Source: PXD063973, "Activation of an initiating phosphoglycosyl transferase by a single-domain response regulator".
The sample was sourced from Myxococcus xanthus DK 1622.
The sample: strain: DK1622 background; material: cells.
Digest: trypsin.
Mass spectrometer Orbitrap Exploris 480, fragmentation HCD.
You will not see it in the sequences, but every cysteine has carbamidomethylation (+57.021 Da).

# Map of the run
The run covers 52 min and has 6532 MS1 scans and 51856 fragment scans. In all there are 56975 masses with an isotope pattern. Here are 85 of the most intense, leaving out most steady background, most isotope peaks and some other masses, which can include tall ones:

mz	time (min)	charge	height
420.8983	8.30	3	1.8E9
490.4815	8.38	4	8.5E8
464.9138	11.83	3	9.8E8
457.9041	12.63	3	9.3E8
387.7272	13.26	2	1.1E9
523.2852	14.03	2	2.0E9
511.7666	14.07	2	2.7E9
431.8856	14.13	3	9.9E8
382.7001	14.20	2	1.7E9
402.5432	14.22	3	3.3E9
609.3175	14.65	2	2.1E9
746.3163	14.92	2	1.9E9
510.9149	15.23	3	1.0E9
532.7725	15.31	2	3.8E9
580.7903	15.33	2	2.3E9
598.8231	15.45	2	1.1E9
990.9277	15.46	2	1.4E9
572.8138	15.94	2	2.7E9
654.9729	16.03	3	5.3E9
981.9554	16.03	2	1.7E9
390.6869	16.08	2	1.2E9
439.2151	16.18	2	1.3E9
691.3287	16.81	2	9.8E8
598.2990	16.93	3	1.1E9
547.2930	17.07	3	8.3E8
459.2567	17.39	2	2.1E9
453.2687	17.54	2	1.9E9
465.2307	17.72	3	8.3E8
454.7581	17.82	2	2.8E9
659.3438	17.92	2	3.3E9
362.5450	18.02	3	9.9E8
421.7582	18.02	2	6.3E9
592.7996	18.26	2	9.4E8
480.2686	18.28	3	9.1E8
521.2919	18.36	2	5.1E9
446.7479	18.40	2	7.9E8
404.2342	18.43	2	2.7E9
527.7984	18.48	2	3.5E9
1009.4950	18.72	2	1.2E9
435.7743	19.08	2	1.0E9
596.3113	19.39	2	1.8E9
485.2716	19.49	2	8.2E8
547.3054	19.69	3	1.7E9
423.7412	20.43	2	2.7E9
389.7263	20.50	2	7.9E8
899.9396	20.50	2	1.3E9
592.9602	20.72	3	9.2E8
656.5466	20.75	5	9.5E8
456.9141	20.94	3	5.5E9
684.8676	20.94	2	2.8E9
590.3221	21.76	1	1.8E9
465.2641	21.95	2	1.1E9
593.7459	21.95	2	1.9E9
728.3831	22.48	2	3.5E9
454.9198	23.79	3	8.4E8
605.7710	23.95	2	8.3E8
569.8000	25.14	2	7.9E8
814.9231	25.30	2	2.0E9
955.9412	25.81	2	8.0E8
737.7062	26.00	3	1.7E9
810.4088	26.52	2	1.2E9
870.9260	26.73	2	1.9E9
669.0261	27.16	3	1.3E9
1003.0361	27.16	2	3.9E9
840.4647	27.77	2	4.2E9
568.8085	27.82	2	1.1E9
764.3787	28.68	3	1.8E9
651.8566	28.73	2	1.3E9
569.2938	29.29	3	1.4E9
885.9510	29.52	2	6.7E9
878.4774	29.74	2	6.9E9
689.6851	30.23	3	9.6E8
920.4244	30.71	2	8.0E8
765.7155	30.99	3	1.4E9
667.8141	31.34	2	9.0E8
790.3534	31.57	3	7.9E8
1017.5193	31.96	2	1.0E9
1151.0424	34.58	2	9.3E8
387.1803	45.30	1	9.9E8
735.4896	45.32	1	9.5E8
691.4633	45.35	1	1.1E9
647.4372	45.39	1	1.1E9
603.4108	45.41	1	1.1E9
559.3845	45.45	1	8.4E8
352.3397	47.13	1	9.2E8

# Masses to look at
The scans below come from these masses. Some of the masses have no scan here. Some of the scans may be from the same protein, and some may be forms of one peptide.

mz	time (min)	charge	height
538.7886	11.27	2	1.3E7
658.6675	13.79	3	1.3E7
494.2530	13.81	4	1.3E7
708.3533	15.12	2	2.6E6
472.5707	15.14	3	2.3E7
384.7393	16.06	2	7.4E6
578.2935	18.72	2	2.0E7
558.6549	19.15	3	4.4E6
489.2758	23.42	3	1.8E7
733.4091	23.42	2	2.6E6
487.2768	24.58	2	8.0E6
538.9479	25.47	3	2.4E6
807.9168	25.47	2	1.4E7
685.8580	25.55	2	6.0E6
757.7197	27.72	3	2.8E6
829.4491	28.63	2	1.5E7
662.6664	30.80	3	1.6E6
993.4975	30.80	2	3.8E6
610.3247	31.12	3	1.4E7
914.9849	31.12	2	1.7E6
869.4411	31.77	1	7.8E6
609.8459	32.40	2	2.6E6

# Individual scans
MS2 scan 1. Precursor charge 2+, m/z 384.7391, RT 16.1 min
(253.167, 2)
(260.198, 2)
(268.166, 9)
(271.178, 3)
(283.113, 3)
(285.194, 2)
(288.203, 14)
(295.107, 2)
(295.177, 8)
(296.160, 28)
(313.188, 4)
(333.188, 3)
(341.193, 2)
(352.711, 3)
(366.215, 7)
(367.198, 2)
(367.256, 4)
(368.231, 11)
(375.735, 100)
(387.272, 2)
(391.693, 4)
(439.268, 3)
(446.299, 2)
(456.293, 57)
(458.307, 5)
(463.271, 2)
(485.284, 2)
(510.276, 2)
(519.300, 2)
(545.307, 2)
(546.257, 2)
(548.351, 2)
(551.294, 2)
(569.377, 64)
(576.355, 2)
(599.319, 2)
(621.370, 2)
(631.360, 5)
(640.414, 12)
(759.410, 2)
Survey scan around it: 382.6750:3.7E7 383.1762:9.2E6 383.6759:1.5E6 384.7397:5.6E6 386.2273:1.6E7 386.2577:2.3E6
Putative peptide: QALAPLR (0.95)
Marked peaks: y2-NH3 at 271.178; y5 2+ at 285.194; y2 at 288.203; b3-H2O at 295.177; b3-NH3 at 296.160; b3 at 313.188; b4-H2O at 366.215; b4-NH3 at 367.198; y3-NH3 at 368.231; precursor-H2O 2+ at 375.735; y4-NH3 at 439.268; y4 at 456.293; b5-H2O at 463.271; y5 at 569.377; b6-H2O at 576.355; y6 at 640.414

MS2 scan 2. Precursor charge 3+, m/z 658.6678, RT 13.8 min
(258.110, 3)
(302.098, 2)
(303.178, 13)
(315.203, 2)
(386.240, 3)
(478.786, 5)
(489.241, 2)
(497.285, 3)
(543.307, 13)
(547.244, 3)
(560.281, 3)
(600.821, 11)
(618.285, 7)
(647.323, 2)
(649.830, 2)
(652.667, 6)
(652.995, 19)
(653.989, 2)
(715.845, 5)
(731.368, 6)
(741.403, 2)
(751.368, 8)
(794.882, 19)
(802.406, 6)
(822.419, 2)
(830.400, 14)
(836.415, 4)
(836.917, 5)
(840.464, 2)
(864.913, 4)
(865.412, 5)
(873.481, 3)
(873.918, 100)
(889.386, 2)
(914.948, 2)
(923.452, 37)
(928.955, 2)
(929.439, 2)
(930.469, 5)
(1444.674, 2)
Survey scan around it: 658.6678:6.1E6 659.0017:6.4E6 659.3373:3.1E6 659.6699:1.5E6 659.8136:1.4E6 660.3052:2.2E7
Putative peptide: KVSASADDDEVVLRGEQR (0.99)
Marked peaks: internal EQ at 258.110; internal ADD at 302.098; y2 at 303.178; b3 at 315.203; b4 at 386.240; y8 2+ at 478.786; y4 at 489.241; y9 2+ at 543.307; y10 2+ at 600.821; precursor-H2O 3+ at 652.667; precursor-NH3 3+ at 652.995; y12 2+ at 715.845; y6-NH3 at 741.403; y13 2+ at 751.368; y14 2+ at 794.882; y15 2+ at 830.400; b16 2+ at 836.415; b16 2+ 13C at 836.917; y7-NH3 at 840.464; y16-H2O 2+ at 864.913; y16-NH3 2+ at 865.412; y16 2+ at 873.918; b9 at 889.386; y17 2+ at 923.452

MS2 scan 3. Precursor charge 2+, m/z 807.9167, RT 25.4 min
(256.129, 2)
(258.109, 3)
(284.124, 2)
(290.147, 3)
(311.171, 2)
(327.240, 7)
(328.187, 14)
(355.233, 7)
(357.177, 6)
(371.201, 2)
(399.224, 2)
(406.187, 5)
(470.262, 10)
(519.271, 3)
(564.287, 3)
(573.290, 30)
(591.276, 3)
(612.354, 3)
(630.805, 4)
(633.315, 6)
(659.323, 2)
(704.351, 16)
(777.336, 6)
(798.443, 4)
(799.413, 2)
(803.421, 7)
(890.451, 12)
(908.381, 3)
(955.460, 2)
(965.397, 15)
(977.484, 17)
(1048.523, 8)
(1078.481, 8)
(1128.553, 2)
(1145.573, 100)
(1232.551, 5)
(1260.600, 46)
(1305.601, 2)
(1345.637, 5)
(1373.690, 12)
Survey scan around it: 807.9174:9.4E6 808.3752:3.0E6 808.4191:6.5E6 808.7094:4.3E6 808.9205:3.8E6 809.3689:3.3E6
Putative peptide: AAVIDPASSVANLCAR (0.99)
Marked peaks: internal PAS at 256.129; internal DPA at 284.124; a4 at 327.240; internal VID at 328.187; b4 at 355.233; internal AVID at 399.224; y3 at 406.187; b5 at 470.262; y4 at 519.271; y11-H2O 2+ at 564.287; y11 2+ at 573.290; y12 2+ at 630.805; y5 at 633.315; y6 at 704.351; y7 at 803.421; y8 at 890.451; y9 at 977.484; y10 at 1048.523; y11-NH3 at 1128.553; y11 at 1145.573; y12 at 1260.600; y13 at 1373.690
Likely interfering peptide: VRDAGISVCCGGIIGMGESVDDR (3+, m/z 808.37): y2 at 290.147; b3 at 371.201; y5 at 591.276; y7 at 777.336; b8 at 798.443; y8 at 908.381; y9 at 965.397; y10 at 1078.481; b12 at 1232.551; b13 at 1345.637

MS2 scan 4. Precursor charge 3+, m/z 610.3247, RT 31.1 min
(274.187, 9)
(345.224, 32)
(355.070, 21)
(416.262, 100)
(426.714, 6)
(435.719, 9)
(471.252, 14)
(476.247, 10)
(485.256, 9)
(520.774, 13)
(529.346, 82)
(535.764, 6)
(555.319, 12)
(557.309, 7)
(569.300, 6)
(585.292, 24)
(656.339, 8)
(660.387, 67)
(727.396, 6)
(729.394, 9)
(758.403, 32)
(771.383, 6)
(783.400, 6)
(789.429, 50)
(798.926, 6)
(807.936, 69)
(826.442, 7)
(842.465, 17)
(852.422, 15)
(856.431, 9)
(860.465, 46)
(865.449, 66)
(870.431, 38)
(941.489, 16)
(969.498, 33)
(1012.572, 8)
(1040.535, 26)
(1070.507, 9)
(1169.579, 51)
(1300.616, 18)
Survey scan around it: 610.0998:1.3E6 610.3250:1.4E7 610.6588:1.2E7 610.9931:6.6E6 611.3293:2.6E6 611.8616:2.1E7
Putative peptide: VDVSRPESVAEMLAAVR (0.99)
Marked peaks: y2 at 274.187; y3 at 345.224; y4 at 416.262; b8-H2O 2+ at 426.714; b8 2+ at 435.719; b9-H2O 2+ at 476.247; b9 2+ at 485.256; b10 2+ at 520.774; y5 at 529.346; b5 at 557.309; b11 2+ at 585.292; y6 at 660.387; y14 2+ at 758.403; b7 at 783.400; y7 at 789.429; y15-H2O 2+ at 798.926; y15 2+ at 807.936; b8-H2O at 852.422; y8 at 860.465; y16 2+ at 865.449; b8 at 870.431; b9 at 969.498; b10 at 1040.535; b11 at 1169.579; b12 at 1300.616

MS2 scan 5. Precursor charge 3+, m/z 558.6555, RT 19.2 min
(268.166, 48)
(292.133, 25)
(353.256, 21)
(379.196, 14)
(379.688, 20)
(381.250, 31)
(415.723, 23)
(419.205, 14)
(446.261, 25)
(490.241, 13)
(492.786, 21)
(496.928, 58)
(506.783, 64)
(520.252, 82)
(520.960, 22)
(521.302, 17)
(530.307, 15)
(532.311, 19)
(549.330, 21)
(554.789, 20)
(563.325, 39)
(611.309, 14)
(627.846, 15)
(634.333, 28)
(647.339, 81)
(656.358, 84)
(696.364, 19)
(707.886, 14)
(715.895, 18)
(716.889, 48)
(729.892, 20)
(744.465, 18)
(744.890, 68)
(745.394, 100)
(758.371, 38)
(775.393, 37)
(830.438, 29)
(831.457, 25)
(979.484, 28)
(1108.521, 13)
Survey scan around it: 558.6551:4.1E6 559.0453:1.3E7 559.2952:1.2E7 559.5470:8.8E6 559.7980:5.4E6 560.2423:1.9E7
Putative peptide: LKEMISEVGKIPTTK (0.90)
Marked peaks: y4 at 446.261; y14 3+ at 520.960; y10-H2O 2+ at 521.302; y10 2+ at 530.307; y13-H2O 2+ at 707.886; y13 2+ at 716.889; y7 at 744.465

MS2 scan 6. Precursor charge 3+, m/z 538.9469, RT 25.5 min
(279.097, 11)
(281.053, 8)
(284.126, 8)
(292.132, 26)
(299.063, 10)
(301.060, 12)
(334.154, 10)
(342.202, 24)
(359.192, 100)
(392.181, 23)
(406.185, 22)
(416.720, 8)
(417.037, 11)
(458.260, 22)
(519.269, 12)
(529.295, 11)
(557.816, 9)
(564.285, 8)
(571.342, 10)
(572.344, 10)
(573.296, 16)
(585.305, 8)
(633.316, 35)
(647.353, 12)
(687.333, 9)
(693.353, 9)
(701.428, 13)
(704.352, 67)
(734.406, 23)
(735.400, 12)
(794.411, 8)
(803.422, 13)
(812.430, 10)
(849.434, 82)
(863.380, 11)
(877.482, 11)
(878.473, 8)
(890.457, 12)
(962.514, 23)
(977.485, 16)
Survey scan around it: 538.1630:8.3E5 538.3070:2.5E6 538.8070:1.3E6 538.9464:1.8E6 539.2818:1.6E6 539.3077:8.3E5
Same neutral mass as scan 3, at another charge and at about the same time. Recurring here: scan 3's y3, y4, y5, y6, y7, y8, y9 and y11 2+.
Putative peptide: AAVIDPASSVANLCAR (0.99)
Marked peaks: internal DPA at 284.126; y3 at 406.185; y4 at 519.269; y11-H2O 2+ at 564.285; y11 2+ at 573.296; y5 at 633.316; y13 2+ at 687.333; y6 at 704.352; b9-H2O at 794.411; y7 at 803.422; b9 at 812.430; y8 at 890.457; y9 at 977.485
Likely interfering peptide: LLDYIVPDK (2+, m/z 538.31): b3 at 342.202; y3 at 359.192; y4 at 458.260; y6 at 734.406; y7 at 849.434

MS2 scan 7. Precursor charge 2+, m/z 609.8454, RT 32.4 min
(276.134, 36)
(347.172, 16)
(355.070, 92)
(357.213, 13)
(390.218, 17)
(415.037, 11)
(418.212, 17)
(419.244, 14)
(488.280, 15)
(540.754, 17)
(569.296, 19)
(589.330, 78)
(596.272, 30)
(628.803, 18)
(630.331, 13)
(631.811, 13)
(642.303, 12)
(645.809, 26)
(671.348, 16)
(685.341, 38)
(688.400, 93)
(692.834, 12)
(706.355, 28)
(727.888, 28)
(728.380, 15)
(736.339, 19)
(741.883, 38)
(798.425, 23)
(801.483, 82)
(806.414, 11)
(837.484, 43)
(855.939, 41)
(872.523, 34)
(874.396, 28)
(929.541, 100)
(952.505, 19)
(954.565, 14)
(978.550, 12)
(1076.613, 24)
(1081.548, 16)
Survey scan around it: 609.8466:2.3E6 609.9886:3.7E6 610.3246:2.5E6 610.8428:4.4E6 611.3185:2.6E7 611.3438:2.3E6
Putative peptide: AAFGALVTELAR (0.99)
Marked peaks: internal AFG at 276.134; b4 at 347.172; b5 at 418.212; y4 at 488.280; y5 at 589.330; y6 at 688.400; y7 at 801.483; y8 at 872.523; y9 at 929.541; y10 at 1076.613

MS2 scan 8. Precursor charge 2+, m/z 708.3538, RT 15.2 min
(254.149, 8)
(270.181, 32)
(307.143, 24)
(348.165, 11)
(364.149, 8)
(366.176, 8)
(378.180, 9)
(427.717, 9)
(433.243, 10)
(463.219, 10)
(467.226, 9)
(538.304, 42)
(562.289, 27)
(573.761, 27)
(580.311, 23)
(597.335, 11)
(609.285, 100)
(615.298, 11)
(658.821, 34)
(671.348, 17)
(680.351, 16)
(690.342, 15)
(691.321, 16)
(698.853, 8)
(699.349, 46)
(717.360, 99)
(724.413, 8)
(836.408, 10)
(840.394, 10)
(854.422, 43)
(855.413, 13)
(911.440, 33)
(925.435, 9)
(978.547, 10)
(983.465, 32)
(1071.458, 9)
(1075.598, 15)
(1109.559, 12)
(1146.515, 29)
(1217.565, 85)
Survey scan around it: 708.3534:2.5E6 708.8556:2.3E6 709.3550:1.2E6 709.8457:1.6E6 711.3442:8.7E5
Putative peptide: VVAYEHPELACK (0.99)
Marked peaks: b3 at 270.181; y2 at 307.143; internal AYE at 364.149; y3 at 378.180; y7 2+ at 427.717; b4 at 433.243; b8 2+ at 463.219; b5 at 562.289; y9 2+ at 573.761; y10 2+ at 609.285; y11 2+ at 658.821; a6 at 671.348; b6 at 699.349; y6 at 717.360; y7-H2O at 836.408; y7 at 854.422; b8 at 925.435; y8 at 983.465; b10 at 1109.559; y9 at 1146.515; y10 at 1217.565

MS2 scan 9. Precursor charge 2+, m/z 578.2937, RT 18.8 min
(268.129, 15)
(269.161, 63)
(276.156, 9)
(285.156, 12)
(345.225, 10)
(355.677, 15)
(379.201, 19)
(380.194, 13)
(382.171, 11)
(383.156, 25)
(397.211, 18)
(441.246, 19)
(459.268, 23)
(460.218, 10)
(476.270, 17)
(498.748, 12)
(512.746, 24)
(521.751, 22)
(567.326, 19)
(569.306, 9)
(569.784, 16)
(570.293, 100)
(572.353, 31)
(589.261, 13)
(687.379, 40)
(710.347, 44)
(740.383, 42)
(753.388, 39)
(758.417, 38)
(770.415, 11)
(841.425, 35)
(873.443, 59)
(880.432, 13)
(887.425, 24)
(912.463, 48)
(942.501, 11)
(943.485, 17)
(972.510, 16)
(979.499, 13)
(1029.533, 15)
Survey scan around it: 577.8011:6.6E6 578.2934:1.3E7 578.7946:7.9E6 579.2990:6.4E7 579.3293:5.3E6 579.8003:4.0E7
Putative peptide: WTASHPSIVAS (0.30); other (0.70)
Marked peaks: y3 at 276.156; y5 at 476.270; precursor-NH3 2+ at 569.784; b8 at 880.432; b9 at 979.499

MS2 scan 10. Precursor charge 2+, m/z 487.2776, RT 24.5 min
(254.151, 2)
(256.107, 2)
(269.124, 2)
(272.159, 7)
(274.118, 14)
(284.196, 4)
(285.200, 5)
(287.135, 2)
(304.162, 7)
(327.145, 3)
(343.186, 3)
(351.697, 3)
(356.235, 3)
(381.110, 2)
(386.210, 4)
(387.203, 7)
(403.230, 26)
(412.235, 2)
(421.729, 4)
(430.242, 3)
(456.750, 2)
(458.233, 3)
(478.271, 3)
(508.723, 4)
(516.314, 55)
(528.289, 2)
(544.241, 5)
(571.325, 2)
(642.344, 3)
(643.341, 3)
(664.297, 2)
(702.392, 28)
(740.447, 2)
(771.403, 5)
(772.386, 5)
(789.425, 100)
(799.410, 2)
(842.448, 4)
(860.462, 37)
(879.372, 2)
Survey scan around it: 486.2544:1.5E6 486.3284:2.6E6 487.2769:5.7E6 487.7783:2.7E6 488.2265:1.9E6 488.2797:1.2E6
Putative peptide: LASWLVER (0.99)
Marked peaks: b3-H2O at 254.151; internal SW-H2O at 256.107; b3 at 272.159; internal SW at 274.118; y2-NH3 at 287.135; y2 at 304.162; y5-NH3 2+ at 343.186; y5 2+ at 351.697; internal SWL at 387.203; y3 at 403.230; y7-H2O 2+ at 421.729; precursor-H2O 2+ at 478.271; y4 at 516.314; b5 at 571.325; y5 at 702.392; y6 at 789.425; y7-H2O at 842.448; y7 at 860.462

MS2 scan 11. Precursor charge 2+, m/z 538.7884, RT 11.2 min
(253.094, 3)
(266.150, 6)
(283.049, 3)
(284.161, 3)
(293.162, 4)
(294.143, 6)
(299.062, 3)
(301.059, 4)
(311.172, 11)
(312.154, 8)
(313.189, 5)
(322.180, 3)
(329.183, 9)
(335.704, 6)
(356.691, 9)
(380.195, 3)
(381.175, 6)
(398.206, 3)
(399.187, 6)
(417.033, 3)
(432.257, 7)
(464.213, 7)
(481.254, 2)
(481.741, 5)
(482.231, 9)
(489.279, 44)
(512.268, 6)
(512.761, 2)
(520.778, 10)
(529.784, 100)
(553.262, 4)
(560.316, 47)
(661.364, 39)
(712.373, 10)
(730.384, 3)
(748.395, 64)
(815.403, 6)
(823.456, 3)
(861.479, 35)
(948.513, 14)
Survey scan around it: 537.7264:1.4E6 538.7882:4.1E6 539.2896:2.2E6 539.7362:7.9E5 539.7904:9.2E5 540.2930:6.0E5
Putative peptide: QSLSTAGGTVR (0.99)
Marked peaks: b3-H2O at 311.172; b3-NH3 at 312.154; y7-H2O 2+ at 322.180; b3 at 329.183; b4-H2O at 398.206; b4-NH3 at 399.187; y4 at 432.257; y5 at 489.279; precursor-H2O 2+ at 529.784; y6 at 560.316; y7 at 661.364; y8-H2O at 730.384; y8 at 748.395; y9 at 861.479; y10 at 948.513

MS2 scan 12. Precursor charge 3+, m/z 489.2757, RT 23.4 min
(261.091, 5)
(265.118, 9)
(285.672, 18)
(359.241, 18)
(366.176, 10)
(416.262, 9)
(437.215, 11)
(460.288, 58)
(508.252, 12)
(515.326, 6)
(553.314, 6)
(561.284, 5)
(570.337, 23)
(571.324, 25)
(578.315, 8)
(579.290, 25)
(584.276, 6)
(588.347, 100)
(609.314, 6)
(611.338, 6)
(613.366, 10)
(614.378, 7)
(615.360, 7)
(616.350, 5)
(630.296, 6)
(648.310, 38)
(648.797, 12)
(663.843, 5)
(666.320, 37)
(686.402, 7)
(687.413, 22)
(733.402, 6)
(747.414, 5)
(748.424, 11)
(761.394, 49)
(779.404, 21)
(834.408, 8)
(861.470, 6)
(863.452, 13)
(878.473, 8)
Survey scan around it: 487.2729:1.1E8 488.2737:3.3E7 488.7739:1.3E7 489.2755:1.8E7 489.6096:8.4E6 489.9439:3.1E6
Putative peptide: EVHAAASLVQTLAR (0.99)
Marked peaks: y5-H2O 2+ at 285.672; y3 at 359.241; b3 at 366.176; b4 at 437.215; y4 at 460.288; b5 at 508.252; y5-H2O at 570.337; y5-NH3 at 571.324; b6 at 579.290; y5 at 588.347; b7-H2O at 648.310; b7 at 666.320; y6 at 687.413; b8-H2O at 761.394; b8 at 779.404; b9 at 878.473

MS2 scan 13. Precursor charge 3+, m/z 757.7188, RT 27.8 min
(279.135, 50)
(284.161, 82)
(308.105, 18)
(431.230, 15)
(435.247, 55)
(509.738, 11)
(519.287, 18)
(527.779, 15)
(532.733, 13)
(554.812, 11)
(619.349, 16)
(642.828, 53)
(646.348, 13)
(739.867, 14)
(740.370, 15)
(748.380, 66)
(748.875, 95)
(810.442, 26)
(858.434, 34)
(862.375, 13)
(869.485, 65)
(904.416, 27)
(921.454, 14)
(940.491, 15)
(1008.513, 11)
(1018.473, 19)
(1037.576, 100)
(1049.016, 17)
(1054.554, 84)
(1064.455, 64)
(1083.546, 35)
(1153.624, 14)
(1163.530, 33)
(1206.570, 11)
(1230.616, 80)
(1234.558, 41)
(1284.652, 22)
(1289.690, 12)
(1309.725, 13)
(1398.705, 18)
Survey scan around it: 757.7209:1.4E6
Putative peptide: ERYWWDGAVAPAPSSVQPVR (0.90)
Marked peaks: y8 2+ at 435.247; y10 2+ at 519.287; b8 2+ at 532.733; y11 2+ at 554.812; y8 at 869.485; y10 at 1037.576; b19 2+ at 1049.016; b8 at 1064.455; b9 at 1163.530; a10 at 1206.570; b10 at 1234.558

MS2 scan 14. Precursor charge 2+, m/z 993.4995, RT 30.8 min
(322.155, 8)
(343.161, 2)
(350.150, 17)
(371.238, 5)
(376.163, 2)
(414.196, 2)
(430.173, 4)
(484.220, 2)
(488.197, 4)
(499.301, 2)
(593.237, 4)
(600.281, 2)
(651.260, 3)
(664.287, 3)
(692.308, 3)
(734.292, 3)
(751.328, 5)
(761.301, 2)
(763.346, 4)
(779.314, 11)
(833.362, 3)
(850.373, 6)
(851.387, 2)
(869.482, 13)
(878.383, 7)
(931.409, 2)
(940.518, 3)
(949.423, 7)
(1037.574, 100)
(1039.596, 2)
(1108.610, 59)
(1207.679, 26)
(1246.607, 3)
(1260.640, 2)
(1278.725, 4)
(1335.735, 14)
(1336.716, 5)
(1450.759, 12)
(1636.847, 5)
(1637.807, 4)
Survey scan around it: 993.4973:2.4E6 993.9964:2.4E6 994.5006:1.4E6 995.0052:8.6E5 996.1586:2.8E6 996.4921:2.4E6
Relative to scan 13, the neutral mass is about 285.15 Da lighter. The peaks in common include scan 13's y8 and y10. Shifted by that mass: that scan's b8 to 779.314 (b6 here), b9 to 878.383 (b7 here), b10 to 949.423 (b8 here).
Putative peptide: YWWDGAVAPAPSSVQPVR (0.99)
Marked peaks: a2 at 322.155; internal DGAV at 343.161; b2 at 350.150; y3 at 371.238; internal WDGA at 430.173; y4 at 499.301; b4 at 651.260; b6-H2O at 761.301; b6 at 779.314; y8 at 869.482; b7 at 878.383; b8-H2O at 931.409; y9 at 940.518; b8 at 949.423; y10 at 1037.574; y11 at 1108.610; y12 at 1207.679; y13 at 1278.725; y14 at 1335.735; y15 at 1450.759; y16 at 1636.847

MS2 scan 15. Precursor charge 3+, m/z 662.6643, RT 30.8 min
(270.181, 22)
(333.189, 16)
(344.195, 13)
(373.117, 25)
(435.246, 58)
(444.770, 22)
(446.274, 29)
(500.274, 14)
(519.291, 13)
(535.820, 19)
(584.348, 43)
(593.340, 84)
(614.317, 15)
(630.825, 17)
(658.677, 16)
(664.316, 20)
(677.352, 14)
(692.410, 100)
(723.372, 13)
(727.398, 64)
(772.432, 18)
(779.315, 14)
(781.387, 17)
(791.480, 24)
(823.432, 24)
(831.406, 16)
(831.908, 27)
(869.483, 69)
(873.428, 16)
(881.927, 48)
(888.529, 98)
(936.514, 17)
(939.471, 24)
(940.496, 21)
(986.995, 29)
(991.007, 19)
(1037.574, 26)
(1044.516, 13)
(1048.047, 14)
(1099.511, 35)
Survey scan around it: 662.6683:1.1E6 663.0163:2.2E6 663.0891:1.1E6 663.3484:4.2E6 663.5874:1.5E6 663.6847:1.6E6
Same neutral mass as scan 14, at another charge and at about the same time. The peaks in common include scan 14's b6, y8 and y10.
Putative peptide: YWWDGAVAPAPSSVQPVR (0.60); other (0.40)
Marked peaks: y8 2+ at 435.246; y10 2+ at 519.291; y7 at 772.432; b6 at 779.315; y8 at 869.483; y10 at 1037.574

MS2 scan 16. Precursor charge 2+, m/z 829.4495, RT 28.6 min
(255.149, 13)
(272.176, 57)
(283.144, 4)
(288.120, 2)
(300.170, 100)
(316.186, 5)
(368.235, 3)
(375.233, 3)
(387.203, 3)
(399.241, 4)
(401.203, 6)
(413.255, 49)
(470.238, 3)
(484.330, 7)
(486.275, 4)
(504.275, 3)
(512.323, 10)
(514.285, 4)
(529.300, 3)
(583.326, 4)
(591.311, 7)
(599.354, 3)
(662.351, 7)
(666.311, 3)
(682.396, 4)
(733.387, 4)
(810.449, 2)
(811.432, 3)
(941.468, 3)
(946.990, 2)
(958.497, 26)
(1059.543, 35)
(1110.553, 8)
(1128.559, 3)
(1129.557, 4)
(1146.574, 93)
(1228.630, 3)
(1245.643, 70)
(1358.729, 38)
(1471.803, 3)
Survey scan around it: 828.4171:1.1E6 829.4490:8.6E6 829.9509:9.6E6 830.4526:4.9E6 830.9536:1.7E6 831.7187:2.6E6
Putative peptide: WLIVSTQPAASESLR (0.99)
Marked peaks: a2 at 272.176; internal ASE at 288.120; b2 at 300.170; y3 at 375.233; b3 at 413.255; a4 at 484.330; y4 at 504.275; b4 at 512.323; y5 at 591.311; b5 at 599.354; y6 at 662.351; b6-H2O at 682.396; y7 at 733.387; b7-H2O at 810.449; b7-NH3 at 811.432; y9-NH3 at 941.468; y9 at 958.497; y10 at 1059.543; y11-H2O at 1128.559; y11-NH3 at 1129.557; y11 at 1146.574; y12-NH3 at 1228.630; y12 at 1245.643; y13 at 1358.729; y14 at 1471.803

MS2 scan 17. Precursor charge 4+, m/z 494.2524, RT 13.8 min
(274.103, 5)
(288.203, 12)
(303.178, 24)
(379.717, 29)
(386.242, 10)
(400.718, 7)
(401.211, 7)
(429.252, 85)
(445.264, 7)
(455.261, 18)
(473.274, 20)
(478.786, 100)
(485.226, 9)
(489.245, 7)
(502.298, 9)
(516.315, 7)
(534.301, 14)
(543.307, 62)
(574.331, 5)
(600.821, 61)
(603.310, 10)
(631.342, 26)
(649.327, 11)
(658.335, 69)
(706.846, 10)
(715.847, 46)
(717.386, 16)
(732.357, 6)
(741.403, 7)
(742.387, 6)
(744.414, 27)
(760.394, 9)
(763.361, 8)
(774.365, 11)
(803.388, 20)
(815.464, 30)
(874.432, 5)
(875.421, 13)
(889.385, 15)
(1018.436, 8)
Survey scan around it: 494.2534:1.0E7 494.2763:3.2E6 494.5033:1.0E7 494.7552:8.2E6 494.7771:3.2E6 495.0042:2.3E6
Same neutral mass as scan 2, at another charge and at about the same time. Recurring here: that scan's b4, b9, y2, y4, y8 2+, y9 2+, y10 2+ and y12 2+.
Putative peptide: KVSASADDDEVVLRGEQR (0.99)
Marked peaks: internal SAD at 274.103; y2 at 303.178; y6 2+ at 379.717; b4 at 386.242; y7 2+ at 429.252; b5-H2O at 455.261; b5 at 473.274; y8 2+ at 478.786; y4 at 489.245; y9-H2O 2+ at 534.301; y9 2+ at 543.307; y10 2+ at 600.821; y11-H2O 2+ at 649.327; y11 2+ at 658.335; y12-H2O 2+ at 706.846; y12 2+ at 715.847; y6-NH3 at 741.403; b8 at 774.365; b9 at 889.385; b10 at 1018.436

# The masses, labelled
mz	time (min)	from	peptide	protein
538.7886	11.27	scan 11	QSLSTAGGTVR	Polyketide synthase type I (Q1D4E8)
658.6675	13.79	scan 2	KVSASADDDEVVLRGEQR	Polyketide synthase type I (Q1D4E8)
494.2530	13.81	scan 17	KVSASADDDEVVLRGEQR	Polyketide synthase type I (Q1D4E8)
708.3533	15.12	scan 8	VVAYEHPELACK	Polyketide synthase type I (Q1D4E8)
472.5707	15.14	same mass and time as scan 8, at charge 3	VVAYEHPELACK	Polyketide synthase type I (Q1D4E8)
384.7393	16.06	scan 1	QALAPLR	Polyketide synthase type I (Q1D4E8)
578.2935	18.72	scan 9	WTASHPSIVAS (only a guess)	Polyketide synthase type I (Q1D4E8), if the peptide is right
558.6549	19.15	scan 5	LKEMISEVGKIPTTK	Polyketide synthase type I (Q1D4E8)
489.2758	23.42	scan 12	EVHAAASLVQTLAR	Polyketide synthase type I (Q1D4E8)
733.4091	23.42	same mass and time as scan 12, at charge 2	EVHAAASLVQTLAR	Polyketide synthase type I (Q1D4E8)
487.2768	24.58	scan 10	LASWLVER	Polyketide synthase type I (Q1D4E8)
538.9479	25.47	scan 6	AAVIDPASSVANLCAR	Polyketide synthase type I (Q1D4E8)
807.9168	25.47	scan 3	AAVIDPASSVANLCAR	Polyketide synthase type I (Q1D4E8)
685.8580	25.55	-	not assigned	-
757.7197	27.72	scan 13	ERYWWDGAVAPAPSSVQPVR	Polyketide synthase type I (Q1D4E8)
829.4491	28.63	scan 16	WLIVSTQPAASESLR	Polyketide synthase type I (Q1D4E8)
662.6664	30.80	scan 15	YWWDGAVAPAPSSVQPVR (uncertain)	Polyketide synthase type I (Q1D4E8), if the peptide is right
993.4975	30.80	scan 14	YWWDGAVAPAPSSVQPVR	Polyketide synthase type I (Q1D4E8)
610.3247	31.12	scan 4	VDVSRPESVAEMLAAVR	Polyketide synthase type I (Q1D4E8)
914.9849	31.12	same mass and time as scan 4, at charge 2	VDVSRPESVAEMLAAVR	Polyketide synthase type I (Q1D4E8)
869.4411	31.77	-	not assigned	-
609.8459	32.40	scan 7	AAFGALVTELAR	Polyketide synthase type I (Q1D4E8)

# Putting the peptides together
- Scans 1, 2, 3, 4, 5, 6, 7, 8, 10, 11, 12, 13, 14, 16 and 17: 13 peptides of Polyketide synthase type I (MXAN_4300, Q1D4E8). These scans cover residues 712-727, 808-827, 856-881, 928-941, 980-991, 998-1027, 1066-1073, 1092-1098, 1109-1125 and 1333-1347 of its 1422 residues. Scans 9 and 15 may belong here too.